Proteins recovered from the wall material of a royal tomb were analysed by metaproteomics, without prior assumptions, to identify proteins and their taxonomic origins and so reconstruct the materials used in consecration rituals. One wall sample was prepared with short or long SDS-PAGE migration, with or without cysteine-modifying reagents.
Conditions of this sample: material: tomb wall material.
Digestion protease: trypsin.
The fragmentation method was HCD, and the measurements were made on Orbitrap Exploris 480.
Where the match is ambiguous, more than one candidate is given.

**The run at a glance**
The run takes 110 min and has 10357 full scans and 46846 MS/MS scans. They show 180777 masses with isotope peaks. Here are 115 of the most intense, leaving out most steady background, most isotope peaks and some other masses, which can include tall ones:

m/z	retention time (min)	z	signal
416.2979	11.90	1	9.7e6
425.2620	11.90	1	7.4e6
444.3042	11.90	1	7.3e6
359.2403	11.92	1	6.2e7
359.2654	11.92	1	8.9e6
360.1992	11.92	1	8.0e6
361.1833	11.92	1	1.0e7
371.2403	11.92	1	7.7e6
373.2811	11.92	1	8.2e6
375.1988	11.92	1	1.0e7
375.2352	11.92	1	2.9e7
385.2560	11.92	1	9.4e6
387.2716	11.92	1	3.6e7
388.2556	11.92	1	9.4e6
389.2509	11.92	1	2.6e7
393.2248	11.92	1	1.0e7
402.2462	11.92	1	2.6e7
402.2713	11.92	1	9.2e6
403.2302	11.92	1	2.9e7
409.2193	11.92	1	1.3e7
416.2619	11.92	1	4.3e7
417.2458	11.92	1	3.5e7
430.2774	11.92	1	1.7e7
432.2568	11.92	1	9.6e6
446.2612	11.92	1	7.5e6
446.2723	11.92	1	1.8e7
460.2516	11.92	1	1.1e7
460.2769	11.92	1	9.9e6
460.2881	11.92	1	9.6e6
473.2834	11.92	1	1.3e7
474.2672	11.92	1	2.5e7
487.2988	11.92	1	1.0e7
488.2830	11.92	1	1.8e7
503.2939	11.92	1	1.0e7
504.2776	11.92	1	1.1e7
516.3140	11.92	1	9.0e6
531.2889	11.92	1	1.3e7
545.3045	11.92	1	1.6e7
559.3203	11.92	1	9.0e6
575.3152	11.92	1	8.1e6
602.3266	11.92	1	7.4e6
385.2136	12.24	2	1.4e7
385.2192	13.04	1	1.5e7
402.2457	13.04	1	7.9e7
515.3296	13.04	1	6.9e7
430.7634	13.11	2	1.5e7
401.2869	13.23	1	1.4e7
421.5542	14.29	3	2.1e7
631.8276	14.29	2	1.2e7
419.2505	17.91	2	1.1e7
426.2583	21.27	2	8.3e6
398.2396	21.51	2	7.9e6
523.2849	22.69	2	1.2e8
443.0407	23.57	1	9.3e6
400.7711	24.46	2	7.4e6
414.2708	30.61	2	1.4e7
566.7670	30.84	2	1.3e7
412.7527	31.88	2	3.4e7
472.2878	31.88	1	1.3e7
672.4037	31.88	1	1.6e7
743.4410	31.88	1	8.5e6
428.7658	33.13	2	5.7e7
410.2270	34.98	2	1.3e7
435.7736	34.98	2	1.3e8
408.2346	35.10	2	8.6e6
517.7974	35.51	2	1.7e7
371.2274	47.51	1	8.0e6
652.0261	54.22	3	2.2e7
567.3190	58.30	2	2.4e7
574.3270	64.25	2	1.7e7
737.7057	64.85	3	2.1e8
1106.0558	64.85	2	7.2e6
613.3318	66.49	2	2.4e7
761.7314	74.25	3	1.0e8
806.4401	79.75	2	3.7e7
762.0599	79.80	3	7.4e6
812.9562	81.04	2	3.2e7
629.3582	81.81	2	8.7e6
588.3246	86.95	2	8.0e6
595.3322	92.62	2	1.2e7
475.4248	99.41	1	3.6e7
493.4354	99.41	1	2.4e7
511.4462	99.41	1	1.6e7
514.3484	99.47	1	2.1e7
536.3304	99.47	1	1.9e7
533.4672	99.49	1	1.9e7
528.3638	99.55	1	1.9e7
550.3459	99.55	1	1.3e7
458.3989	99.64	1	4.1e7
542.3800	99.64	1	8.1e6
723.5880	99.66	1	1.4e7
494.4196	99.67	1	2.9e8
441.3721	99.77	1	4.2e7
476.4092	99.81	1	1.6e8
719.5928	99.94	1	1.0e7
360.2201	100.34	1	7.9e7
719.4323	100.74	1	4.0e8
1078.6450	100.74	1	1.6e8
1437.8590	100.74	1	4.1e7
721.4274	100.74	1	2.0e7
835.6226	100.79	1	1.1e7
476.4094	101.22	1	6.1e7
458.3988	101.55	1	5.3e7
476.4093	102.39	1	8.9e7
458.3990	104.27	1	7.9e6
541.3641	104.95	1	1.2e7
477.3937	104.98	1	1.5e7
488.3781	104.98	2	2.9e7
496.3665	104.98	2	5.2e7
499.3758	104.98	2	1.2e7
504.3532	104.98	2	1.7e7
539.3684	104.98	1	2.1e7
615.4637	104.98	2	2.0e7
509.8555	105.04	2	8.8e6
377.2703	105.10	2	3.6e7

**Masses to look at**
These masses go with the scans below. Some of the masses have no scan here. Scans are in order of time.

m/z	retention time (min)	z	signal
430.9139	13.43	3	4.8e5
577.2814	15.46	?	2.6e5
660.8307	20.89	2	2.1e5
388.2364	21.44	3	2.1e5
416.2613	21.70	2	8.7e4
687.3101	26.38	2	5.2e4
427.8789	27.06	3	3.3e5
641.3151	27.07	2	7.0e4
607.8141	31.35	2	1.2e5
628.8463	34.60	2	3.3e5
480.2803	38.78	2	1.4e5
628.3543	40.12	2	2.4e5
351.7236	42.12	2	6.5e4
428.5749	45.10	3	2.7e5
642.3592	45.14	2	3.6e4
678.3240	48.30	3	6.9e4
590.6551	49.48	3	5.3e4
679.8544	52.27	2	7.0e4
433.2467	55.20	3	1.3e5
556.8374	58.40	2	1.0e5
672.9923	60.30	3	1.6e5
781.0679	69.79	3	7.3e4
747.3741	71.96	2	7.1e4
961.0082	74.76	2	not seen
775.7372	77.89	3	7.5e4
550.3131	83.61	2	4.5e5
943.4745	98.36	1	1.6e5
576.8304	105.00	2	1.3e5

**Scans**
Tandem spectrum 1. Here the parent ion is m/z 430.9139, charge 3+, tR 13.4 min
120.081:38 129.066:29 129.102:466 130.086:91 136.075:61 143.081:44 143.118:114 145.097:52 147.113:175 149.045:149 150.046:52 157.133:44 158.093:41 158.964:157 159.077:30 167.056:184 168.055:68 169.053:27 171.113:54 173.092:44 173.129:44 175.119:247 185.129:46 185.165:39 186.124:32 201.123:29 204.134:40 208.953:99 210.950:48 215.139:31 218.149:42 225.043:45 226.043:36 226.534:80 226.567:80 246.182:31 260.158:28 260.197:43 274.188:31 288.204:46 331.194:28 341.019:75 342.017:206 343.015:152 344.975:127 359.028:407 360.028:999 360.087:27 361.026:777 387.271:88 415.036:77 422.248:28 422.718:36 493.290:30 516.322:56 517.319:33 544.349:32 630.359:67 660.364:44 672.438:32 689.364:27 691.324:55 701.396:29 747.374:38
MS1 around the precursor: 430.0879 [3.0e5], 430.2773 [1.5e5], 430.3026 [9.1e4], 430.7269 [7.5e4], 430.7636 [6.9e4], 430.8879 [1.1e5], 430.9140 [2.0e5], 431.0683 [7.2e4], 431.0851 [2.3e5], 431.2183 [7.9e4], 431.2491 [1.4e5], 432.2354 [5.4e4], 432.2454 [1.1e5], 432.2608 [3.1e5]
Peptide matches:
1) GVHKAPANE(me)VVR: 0.40
Peak labels: 175.119 y1, 274.188 y2, 630.359 y5, 701.396 y6, 422.248 b4, 493.290 b5, 331.194 b7^2, 158.093 y1-NH3, 129.102 a2

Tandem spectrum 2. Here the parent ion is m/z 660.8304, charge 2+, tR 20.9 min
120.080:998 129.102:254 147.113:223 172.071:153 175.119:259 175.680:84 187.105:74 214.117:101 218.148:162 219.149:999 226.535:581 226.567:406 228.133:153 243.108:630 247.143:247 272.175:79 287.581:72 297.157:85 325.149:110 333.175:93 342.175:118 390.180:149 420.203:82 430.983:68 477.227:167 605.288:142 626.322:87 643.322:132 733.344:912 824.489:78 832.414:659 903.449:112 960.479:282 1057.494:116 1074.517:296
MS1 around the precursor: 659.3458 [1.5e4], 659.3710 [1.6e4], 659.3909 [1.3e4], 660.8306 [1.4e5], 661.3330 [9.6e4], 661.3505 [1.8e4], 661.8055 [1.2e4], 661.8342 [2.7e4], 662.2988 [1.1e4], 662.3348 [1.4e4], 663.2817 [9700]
Peptide matches:
1) FVNGAVAGGAGSDAK: 0.99
Peak labels: 147.113 y1, 218.148 y2, 333.175 y3, 420.203 y4, 477.227 y5, 605.288 y7, 733.344 y9, 832.414 y10, 903.449 y11, 960.479 y12, 1074.517 y13, 247.143 b2, 129.102 y1-H2O, 1057.494 y13-NH3, 219.149 a2, 172.071 int. NG, 214.117 int. VN, 228.133 int. GAV, 243.108 int. NGA, 342.175 int. VNGA, 120.080 F immonium

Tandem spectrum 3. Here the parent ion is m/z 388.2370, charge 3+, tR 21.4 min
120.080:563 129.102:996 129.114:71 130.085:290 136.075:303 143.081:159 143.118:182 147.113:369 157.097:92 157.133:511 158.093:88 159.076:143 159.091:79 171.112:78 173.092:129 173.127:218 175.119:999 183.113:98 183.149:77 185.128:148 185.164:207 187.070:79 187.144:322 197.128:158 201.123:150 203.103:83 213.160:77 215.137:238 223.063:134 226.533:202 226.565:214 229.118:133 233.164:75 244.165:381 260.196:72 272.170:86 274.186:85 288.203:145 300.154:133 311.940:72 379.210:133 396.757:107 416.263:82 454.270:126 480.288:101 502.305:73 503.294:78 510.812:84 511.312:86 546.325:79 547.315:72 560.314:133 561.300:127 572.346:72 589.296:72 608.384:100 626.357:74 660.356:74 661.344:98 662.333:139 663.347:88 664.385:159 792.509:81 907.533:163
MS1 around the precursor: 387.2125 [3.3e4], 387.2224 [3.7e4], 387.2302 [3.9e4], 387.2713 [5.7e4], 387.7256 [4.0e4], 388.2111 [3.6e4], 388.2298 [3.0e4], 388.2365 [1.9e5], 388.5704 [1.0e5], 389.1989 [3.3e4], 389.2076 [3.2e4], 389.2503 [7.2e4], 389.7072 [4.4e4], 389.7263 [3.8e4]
Peptide matches:
1) AAIDALKVHPK: 0.99
Peak labels: 147.113 y1, 244.165 y2, 480.288 y4, 608.384 y5, 792.509 y7, 396.757 y7^2, 907.533 y8, 454.270 y8^2, 510.812 y9^2, 546.325 y10^2, 143.081 b2, 129.102 y1-H2O, 130.085 y1-NH3, 511.312 y9^2 iso1

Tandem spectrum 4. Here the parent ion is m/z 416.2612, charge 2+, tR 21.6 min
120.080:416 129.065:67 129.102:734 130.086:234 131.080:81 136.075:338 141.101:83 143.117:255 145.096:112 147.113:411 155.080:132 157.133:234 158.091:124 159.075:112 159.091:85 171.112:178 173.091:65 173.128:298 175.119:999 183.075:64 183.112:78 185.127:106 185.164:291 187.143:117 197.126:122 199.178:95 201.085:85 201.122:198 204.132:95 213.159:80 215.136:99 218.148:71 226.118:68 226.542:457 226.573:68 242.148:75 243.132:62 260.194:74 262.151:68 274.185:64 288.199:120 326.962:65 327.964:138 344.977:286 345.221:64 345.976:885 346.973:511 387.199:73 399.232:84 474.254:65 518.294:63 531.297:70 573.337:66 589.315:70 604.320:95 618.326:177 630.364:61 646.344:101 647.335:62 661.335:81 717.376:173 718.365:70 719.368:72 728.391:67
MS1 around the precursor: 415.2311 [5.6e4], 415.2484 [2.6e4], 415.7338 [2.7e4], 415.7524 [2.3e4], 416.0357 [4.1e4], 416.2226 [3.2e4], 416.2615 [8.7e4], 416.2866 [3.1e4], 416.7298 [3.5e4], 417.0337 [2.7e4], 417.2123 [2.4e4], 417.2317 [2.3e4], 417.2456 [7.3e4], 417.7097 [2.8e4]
Peptide matches: not identified

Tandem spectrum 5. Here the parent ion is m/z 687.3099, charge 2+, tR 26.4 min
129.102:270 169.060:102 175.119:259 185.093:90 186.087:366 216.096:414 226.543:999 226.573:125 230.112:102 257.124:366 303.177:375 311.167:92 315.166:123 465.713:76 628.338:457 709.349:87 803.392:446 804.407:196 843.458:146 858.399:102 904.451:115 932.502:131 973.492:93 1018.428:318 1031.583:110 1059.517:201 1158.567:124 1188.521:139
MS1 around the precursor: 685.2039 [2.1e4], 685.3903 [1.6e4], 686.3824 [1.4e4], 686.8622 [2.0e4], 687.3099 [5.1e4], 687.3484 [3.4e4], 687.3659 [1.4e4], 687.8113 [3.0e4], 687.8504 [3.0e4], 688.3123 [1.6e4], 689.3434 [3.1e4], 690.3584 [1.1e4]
Peptide matches:
1) GQAVC(cam)DDPIDQR: 0.98
Peak labels: 175.119 y1, 303.177 y2, 628.338 y5, 858.399 y7, 1018.428 y8, 1188.521 y10, 186.087 b2, 257.124 b3, 169.060 b2-NH3

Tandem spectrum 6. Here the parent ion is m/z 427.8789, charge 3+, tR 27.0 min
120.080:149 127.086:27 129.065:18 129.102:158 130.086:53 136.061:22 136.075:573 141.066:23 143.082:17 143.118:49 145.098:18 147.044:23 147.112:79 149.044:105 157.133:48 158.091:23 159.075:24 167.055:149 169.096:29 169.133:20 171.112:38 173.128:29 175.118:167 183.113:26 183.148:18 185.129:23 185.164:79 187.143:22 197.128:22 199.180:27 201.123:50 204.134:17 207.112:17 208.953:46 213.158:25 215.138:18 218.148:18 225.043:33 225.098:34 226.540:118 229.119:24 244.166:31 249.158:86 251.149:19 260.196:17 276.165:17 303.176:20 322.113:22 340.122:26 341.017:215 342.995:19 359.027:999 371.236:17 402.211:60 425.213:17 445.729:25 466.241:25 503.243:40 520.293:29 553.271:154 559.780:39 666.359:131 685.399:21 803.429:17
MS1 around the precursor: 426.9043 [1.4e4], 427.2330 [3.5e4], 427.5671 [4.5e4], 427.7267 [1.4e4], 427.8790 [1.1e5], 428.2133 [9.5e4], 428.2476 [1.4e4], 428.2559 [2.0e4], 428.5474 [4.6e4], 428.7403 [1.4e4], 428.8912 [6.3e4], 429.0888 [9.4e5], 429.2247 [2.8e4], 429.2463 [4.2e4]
Peptide matches:
1) YLDSHLSYQR: 0.99
Peak labels: 175.118 y1, 303.176 y2, 466.241 y3, 553.271 y4, 666.359 y5, 803.429 y6, 402.211 y6^2, 445.729 y7^2, 503.243 y8^2, 559.780 y9^2, 158.091 y1-NH3, 249.158 a2, 322.113 int. DSH-H2O, 340.122 int. DSH, 425.213 int. SHLS, 136.075 Y immonium

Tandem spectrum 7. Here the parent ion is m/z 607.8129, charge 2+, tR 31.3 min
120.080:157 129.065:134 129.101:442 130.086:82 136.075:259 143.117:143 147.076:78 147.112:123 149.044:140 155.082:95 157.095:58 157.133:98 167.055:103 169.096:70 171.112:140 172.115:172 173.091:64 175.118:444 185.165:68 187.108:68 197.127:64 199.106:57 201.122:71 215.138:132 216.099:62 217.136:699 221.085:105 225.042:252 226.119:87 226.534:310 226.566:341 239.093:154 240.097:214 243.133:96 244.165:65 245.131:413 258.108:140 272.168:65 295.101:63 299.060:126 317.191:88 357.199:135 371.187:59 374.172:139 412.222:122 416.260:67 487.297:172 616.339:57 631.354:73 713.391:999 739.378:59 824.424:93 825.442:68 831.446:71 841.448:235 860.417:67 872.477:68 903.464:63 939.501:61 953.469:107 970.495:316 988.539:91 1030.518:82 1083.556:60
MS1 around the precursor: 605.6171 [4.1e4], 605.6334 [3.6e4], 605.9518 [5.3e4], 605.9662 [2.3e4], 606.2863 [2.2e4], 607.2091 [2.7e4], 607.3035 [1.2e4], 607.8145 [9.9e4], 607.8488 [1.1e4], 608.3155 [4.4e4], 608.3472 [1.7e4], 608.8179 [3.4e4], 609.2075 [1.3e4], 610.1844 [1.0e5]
Peptide matches:
1) MLEQPEAVAAR: 0.99
Peak labels: 175.118 y1, 317.191 y3, 416.260 y4, 487.297 y5, 616.339 y6, 713.391 y7, 357.199 y7^2, 841.448 y8, 970.495 y9, 245.131 b2, 374.172 b3, 824.424 y8-NH3, 412.222 y8-H2O^2, 953.469 y9-NH3, 217.136 a2, 143.117 int. AV-CO, 171.112 int. AV, 215.138 int. LE-CO, 226.119 int. QP, 240.097 int. EQ-H2O, 243.133 int. LE, 258.108 int. EQ

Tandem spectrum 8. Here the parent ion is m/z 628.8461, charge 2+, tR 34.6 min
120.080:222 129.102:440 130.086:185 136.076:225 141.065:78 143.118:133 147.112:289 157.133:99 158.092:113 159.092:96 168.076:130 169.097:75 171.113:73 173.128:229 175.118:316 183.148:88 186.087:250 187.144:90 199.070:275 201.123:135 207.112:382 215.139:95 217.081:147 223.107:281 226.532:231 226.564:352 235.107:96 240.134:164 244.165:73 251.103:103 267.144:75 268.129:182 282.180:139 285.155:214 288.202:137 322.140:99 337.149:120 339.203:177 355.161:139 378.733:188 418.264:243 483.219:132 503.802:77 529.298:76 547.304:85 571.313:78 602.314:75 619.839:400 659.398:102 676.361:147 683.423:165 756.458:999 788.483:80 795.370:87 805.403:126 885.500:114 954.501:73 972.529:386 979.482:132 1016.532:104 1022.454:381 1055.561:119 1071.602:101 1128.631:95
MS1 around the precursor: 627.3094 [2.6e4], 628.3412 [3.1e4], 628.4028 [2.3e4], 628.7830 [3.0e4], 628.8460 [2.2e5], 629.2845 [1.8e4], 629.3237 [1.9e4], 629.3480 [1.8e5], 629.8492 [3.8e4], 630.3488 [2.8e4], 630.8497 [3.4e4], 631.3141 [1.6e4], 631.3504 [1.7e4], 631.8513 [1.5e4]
Peptide matches:
1) QGVSEPLQTGIK: 0.99
Peak labels: 147.112 y1, 418.264 y4, 756.458 y7, 378.733 y7^2, 885.500 y8, 972.529 y9, 1071.602 y10, 1128.631 y11, 186.087 b2, 285.155 b3, 129.102 y1-H2O, 130.086 y1-NH3, 529.298 y5-NH3, 168.076 b2-H2O, 267.144 b3-H2O, 268.129 b3-NH3, 355.161 b4-NH3, 483.219 b5-H2O, 979.482 b10-H2O, 158.092 a2, 619.839 precursor-H2O^2, 143.118 int. GI-CO, 171.113 int. GI, 199.070 int. SE-H2O, 217.081 int. SE, 339.203 int. PLQ

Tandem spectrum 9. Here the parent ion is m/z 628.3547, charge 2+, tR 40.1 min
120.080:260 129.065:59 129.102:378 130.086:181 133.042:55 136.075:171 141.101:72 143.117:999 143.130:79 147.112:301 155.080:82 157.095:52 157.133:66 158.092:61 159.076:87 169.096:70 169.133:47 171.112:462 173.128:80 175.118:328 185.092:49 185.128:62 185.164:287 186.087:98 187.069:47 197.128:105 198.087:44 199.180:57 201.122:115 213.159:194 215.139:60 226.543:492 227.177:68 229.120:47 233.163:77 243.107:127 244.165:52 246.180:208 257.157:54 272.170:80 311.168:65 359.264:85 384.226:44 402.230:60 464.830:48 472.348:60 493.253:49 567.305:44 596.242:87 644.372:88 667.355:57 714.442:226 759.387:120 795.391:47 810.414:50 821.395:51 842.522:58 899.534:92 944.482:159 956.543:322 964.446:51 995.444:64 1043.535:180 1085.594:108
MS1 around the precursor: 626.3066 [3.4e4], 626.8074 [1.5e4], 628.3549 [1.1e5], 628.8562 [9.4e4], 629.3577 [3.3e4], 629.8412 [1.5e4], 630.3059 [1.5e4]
Peptide matches:
1) GIEGGQGNALLVK: 0.99
Peak labels: 147.112 y1, 246.180 y2, 359.264 y3, 472.348 y4, 714.442 y7, 899.534 y9, 956.543 y10, 1085.594 y11, 171.112 b2, 129.102 y1-H2O, 130.086 y1-NH3, 143.117 a2, 243.107 int. GGQ

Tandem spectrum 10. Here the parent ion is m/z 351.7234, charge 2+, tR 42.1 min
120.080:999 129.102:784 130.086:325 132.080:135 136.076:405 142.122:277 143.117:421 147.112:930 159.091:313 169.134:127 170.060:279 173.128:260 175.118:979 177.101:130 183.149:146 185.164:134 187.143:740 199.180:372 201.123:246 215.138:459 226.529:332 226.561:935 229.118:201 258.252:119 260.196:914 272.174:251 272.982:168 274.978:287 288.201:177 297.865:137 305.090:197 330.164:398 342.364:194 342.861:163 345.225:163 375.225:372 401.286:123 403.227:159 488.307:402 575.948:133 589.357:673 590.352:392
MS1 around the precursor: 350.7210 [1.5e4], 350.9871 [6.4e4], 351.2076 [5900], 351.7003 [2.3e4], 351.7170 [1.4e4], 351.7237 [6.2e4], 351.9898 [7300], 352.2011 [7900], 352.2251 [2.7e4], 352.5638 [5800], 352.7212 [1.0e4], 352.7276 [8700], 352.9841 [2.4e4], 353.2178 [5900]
Peptide matches:
1) LSLLSGL: 0.15
2) LSILSGL: 0.15
3) LSLISGI: 0.15
4) ISIISGI: 0.15
The sequence fits with Ile and with Leu.
Peak labels (top candidate): 589.357 y6, 201.123 b2, 173.128 a2

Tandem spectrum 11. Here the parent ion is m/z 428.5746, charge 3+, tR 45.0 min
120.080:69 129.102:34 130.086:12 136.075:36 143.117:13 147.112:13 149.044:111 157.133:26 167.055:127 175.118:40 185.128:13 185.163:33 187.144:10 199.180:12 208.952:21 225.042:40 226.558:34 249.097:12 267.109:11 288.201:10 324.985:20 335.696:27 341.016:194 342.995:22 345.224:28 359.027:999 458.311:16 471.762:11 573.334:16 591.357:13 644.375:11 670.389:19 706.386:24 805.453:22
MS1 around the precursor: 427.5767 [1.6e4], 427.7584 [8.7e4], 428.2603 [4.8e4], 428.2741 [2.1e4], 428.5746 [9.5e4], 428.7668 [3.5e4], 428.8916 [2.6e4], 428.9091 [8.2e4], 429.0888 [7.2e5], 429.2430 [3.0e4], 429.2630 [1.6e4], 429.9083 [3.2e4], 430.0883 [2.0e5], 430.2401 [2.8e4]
Peptide matches:
1) VIEHVDFVAVR: 0.90
Peak labels: 175.118 y1, 345.224 y3, 591.357 y5, 706.386 y6, 805.453 y7, 471.762 y8^2, 185.163 a2, 120.080 F immonium

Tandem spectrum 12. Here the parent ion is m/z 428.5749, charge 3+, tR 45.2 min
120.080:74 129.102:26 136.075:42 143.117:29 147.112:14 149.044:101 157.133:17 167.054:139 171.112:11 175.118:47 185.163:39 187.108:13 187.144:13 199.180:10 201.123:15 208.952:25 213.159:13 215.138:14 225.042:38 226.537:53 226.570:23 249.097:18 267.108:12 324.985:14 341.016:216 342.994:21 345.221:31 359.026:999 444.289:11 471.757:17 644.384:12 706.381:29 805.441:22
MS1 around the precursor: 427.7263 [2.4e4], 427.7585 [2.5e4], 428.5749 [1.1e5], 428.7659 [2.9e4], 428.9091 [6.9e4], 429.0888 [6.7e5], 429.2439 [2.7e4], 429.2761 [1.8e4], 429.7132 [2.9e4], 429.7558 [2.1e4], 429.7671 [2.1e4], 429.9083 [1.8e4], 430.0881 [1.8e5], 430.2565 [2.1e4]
The same precursor as scan 11 and at about the same time. Recurring here: scan 11's y1, y3, y6 and y8^2.
Peptide matches:
1) VIEHVDFVAVR: 0.90
Peak labels: 175.118 y1, 345.221 y3, 444.289 y4, 706.381 y6, 471.757 y8^2, 213.159 b2, 185.163 a2, 120.080 F immonium

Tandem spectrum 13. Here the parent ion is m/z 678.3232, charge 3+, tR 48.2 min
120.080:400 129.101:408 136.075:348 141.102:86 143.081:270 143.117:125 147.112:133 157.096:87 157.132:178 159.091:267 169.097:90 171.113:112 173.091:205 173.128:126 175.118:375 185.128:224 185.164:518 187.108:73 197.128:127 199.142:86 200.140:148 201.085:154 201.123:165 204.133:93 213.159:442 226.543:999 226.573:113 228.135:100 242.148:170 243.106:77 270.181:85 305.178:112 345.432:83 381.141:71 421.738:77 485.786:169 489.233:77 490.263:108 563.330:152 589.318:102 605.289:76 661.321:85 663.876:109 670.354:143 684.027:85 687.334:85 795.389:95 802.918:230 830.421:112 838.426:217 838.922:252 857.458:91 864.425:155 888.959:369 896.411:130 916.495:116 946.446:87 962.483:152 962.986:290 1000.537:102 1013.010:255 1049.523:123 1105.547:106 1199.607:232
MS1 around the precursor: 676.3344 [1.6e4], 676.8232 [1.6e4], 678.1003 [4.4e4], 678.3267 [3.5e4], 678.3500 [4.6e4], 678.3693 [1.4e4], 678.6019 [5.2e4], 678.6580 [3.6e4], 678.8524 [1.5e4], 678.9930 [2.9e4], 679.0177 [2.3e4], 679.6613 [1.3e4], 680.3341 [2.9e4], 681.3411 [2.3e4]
Peptide matches:
1) AAVDSGWM(ox)PHTFQVGQTGK: 0.90
Peak labels: 147.112 y1, 204.133 y2, 305.178 y3, 490.263 y5, 589.318 y6, 1199.607 y11, 896.411 y16^2, 143.081 b2, 242.148 b3, 129.101 y1-H2O, 187.108 y2-NH3, 120.080 F immonium, 159.091 W immonium

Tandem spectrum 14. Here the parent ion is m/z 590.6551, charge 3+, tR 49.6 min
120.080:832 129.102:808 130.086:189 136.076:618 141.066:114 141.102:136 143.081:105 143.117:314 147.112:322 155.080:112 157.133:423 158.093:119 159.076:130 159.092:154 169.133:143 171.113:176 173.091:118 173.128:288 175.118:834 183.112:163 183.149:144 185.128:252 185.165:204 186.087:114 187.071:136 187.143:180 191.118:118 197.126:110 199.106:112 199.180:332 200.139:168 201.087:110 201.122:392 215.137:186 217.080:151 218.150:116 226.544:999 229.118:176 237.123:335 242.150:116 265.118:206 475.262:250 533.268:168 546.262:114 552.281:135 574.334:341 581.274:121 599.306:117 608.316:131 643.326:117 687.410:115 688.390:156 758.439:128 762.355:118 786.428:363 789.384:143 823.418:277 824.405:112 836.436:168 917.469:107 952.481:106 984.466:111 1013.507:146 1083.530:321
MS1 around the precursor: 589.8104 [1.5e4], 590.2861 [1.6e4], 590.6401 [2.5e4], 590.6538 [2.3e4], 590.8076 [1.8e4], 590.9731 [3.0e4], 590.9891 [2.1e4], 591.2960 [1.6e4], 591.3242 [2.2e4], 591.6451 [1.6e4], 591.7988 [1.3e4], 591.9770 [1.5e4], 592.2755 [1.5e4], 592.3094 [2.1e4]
Peptide matches:
1) ASGRPELTEAAIVVSGGR: 0.90
Peak labels: 175.118 y1, 475.262 y5, 574.334 y6, 687.410 y7, 758.439 y8, 159.076 b2, 1083.530 b11, 158.093 y1-NH3, 141.066 b2-H2O, 581.274 b6-NH3, 533.268 b11-H2O^2

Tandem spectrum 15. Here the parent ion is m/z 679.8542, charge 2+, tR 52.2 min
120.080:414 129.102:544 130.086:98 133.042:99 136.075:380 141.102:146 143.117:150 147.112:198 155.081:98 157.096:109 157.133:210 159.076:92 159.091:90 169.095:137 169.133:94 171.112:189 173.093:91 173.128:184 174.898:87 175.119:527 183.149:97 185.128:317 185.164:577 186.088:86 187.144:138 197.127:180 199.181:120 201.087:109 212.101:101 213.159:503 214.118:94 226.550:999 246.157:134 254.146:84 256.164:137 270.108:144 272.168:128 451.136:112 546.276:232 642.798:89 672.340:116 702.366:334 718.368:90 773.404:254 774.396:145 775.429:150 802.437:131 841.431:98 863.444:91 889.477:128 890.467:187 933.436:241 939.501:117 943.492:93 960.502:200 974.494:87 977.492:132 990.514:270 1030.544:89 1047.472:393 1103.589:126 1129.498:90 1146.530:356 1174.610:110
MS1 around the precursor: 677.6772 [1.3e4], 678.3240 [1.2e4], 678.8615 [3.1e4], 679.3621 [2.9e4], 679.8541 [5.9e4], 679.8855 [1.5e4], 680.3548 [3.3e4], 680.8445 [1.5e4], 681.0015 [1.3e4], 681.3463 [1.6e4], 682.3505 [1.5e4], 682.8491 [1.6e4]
Peptide matches:
1) IVVNC(cam)AGVGWAGR: 0.99
Peak labels: 175.119 y1, 546.276 y5, 702.366 y7, 773.404 y8, 933.436 y9, 1047.472 y10, 1146.530 y11, 213.159 b2, 185.164 a2, 214.118 int. GVG, 133.042 C(cam) immonium, 159.091 W immonium

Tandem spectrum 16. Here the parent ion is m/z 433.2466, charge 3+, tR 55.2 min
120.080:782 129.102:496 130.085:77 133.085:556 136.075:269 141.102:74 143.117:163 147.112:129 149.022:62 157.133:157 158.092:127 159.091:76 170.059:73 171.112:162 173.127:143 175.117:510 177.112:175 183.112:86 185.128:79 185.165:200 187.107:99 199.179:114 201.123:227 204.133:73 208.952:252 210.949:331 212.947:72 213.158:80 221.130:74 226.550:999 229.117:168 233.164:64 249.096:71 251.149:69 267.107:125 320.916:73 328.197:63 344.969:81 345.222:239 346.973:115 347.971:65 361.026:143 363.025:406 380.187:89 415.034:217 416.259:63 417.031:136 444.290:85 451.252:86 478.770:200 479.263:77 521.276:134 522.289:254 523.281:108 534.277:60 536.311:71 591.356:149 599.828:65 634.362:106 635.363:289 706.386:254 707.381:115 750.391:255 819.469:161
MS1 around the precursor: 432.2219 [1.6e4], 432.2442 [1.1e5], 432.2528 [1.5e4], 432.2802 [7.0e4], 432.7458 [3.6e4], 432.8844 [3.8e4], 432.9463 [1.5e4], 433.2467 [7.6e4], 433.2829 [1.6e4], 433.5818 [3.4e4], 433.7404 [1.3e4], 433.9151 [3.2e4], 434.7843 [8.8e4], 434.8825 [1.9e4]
Peptide matches: no peptide assigned

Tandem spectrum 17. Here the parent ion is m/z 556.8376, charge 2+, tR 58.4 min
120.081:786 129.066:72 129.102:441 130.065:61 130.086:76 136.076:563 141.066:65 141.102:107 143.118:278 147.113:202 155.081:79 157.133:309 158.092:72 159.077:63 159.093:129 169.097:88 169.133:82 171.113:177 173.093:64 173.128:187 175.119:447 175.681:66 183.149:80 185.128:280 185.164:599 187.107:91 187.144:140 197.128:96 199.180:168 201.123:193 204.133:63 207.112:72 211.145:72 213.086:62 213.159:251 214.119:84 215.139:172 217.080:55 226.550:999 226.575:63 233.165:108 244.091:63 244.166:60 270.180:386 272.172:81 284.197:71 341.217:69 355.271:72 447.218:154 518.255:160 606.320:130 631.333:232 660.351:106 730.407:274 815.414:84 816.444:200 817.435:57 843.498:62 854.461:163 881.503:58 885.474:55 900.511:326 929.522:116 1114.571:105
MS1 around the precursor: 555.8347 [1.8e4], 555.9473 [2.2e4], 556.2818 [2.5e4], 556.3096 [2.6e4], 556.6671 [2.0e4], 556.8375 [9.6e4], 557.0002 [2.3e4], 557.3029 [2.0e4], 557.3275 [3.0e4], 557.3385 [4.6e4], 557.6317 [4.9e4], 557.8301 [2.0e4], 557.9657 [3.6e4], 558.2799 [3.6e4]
Peptide matches:
1) VLGIVLAGGEGK: 0.99
Peak labels: 147.113 y1, 204.133 y2, 447.218 y5, 518.255 y6, 631.333 y7, 730.407 y8, 843.498 y9, 900.511 y10, 213.159 b2, 270.180 b3, 129.102 y1-H2O, 130.086 y1-NH3, 187.107 y2-NH3, 185.164 a2, 244.091 int. GGE, 284.197 int. LGI, 341.217 int. VLAG

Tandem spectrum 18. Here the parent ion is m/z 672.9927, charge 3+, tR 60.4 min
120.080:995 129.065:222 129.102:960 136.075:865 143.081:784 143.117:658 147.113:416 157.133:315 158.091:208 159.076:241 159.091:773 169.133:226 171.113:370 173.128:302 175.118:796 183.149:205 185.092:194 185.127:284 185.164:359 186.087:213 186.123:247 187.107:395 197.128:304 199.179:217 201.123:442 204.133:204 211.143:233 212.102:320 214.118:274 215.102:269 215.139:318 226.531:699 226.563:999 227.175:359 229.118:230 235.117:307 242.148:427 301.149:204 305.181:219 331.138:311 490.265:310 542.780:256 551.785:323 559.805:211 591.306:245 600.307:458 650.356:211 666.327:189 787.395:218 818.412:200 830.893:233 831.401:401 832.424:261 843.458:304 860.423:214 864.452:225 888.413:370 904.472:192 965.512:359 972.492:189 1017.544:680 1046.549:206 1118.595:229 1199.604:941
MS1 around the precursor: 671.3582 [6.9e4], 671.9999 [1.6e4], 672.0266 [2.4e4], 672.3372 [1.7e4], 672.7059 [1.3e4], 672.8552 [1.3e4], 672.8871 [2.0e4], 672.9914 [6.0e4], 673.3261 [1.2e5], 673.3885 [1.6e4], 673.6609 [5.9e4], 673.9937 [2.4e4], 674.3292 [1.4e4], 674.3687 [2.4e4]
Against scan 13, the neutral mass is about 15.99 Da lighter. The peaks in common include that scan's b2, b3, y1, y2, y3, y5 and y11. Shifted by that mass, divided by the ion's charge: scan 13's y16^2 to 888.413.
Peptide matches:
1) AAVDSGWMPHTFQVGQTGK: 0.99
Peak labels: 147.113 y1, 204.133 y2, 305.181 y3, 490.265 y5, 864.452 y8, 965.512 y9, 551.785 y10^2, 1199.604 y11, 600.307 y11^2, 787.395 y14^2, 830.893 y15^2, 888.413 y16^2, 143.081 b2, 242.148 b3, 129.102 y1-H2O, 186.123 y2-H2O, 187.107 y2-NH3, 542.780 y10-H2O^2, 591.306 y11-H2O^2, 331.138 int. SGW, 120.080 F immonium, 159.091 W immonium, 831.401 y15^2 iso1

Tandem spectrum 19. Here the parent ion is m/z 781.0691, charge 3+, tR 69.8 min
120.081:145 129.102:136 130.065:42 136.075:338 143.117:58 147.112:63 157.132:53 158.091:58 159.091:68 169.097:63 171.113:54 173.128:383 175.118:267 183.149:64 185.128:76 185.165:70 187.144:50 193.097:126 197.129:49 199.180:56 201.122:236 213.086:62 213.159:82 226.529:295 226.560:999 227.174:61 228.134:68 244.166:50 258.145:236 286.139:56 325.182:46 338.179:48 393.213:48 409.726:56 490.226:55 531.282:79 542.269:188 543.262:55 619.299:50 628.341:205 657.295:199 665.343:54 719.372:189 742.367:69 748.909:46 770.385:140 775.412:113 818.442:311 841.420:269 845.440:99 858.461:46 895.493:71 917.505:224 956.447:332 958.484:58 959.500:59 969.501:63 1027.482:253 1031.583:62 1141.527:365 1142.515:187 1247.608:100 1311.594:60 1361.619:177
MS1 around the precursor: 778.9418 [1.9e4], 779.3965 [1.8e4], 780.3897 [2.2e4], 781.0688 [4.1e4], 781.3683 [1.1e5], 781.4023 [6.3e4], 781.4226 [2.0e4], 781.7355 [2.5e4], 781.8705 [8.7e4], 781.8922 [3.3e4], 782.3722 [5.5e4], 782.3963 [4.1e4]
Peptide matches: no reliable match

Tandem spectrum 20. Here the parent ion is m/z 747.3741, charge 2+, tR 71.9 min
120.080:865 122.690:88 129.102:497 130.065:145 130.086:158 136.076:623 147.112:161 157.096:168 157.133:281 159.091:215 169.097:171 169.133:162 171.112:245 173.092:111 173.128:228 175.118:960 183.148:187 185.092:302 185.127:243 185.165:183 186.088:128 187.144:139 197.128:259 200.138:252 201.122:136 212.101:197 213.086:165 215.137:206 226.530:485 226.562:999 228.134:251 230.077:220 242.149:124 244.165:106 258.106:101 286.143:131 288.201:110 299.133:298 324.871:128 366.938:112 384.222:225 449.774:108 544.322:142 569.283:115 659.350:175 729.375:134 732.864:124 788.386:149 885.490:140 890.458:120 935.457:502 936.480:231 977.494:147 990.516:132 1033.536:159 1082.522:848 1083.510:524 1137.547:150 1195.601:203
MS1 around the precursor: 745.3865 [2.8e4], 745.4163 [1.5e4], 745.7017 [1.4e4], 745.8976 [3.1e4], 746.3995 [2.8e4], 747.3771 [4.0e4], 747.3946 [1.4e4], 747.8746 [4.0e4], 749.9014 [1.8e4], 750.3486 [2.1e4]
Peptide matches:
1) SPNIFFEDVAAQR: 0.99
Peak labels: 175.118 y1, 544.322 y5, 659.350 y6, 788.386 y7, 935.457 y8, 1082.522 y9, 1195.601 y10, 185.092 b2, 299.133 b3, 157.096 a2, 242.149 int. VAA, 120.080 F immonium

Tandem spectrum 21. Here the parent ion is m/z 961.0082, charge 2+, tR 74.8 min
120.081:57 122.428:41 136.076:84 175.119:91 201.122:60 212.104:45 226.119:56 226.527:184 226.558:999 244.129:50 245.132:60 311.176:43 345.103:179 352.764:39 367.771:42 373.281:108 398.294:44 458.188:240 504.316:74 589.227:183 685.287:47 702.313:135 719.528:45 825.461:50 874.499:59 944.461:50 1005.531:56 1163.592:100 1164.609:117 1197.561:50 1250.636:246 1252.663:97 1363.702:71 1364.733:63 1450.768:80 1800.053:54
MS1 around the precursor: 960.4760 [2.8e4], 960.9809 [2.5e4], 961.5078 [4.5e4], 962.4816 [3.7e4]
Peptide matches:
1) VGSLNSLSGTMAISEVTVR: 0.90
Peak labels: 175.119 y1, 874.499 y8, 1005.531 y9, 1163.592 y11, 1250.636 y12, 1363.702 y13, 1450.768 y14, 244.129 b3, 226.119 b3-H2O

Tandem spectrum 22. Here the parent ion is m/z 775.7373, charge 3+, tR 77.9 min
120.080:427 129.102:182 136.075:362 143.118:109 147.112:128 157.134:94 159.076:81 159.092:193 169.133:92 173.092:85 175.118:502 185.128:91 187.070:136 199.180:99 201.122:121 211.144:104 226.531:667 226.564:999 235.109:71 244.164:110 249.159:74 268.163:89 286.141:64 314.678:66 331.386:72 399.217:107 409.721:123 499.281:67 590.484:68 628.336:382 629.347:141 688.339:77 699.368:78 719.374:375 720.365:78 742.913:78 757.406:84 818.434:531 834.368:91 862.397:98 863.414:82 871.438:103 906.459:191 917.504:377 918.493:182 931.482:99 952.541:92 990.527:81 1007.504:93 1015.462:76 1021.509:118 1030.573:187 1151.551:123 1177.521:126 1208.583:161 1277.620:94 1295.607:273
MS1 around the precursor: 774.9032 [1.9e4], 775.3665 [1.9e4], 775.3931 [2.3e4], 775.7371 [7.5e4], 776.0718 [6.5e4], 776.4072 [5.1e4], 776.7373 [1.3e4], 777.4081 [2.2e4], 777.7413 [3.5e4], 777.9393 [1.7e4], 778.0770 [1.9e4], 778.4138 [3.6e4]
Peptide matches: no reliable match

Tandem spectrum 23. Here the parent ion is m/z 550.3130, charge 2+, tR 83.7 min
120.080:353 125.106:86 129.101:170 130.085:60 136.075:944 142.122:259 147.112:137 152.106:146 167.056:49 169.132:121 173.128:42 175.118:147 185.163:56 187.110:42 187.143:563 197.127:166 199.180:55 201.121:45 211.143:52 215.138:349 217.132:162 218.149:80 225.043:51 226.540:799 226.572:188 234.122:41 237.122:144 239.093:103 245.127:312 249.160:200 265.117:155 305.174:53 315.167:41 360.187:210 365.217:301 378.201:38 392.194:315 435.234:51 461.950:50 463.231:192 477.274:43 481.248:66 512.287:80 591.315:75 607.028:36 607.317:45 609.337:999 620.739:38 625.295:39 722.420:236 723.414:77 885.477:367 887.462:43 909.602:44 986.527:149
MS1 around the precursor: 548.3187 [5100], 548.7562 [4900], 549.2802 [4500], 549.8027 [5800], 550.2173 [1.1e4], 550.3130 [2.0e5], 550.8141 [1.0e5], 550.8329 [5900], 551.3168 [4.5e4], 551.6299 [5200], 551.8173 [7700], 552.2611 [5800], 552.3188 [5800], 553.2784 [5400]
Peptide matches:
1) LTYLPFFAK: 0.99
Peak labels: 147.112 y1, 218.149 y2, 365.217 y3, 512.287 y4, 609.337 y5, 305.174 y5^2, 722.420 y6, 885.477 y7, 986.527 y8, 215.138 b2, 378.201 b3, 129.101 y1-H2O, 130.085 y1-NH3, 201.121 y2-NH3, 197.127 b2-H2O, 360.187 b3-H2O, 187.143 a2, 211.143 int. LP, 217.132 int. PF-CO, 237.122 int. TY-CO, 245.127 int. PF, 265.117 int. TY, 392.194 int. PFF, 463.231 int. PFFA, 120.080 F immonium, 136.075 Y immonium

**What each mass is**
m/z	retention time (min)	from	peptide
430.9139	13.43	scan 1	GVHKAPANE(me)VVR (only a guess)
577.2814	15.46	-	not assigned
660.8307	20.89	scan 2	FVNGAVAGGAGSDAK
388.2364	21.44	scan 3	AAIDALKVHPK
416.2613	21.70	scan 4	not assigned
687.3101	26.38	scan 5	GQAVC(cam)DDPIDQR
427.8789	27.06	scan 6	YLDSHLSYQR
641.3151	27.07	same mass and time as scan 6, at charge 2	YLDSHLSYQR
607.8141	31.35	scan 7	MLEQPEAVAAR
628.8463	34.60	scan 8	QGVSEPLQTGIK
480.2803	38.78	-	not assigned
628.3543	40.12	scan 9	GIEGGQGNALLVK
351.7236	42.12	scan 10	LSLLSGL (only a guess)
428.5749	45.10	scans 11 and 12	VIEHVDFVAVR
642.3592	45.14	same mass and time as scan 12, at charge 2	VIEHVDFVAVR
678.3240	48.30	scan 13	AAVDSGWM(ox)PHTFQVGQTGK
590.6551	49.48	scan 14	ASGRPELTEAAIVVSGGR
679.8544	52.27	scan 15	IVVNC(cam)AGVGWAGR
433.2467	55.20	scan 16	not assigned
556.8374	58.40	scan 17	VLGIVLAGGEGK
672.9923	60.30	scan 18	AAVDSGWMPHTFQVGQTGK
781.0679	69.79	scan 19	not assigned
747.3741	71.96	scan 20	SPNIFFEDVAAQR
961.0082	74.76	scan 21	VGSLNSLSGTMAISEVTVR
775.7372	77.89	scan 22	not assigned
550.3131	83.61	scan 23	LTYLPFFAK
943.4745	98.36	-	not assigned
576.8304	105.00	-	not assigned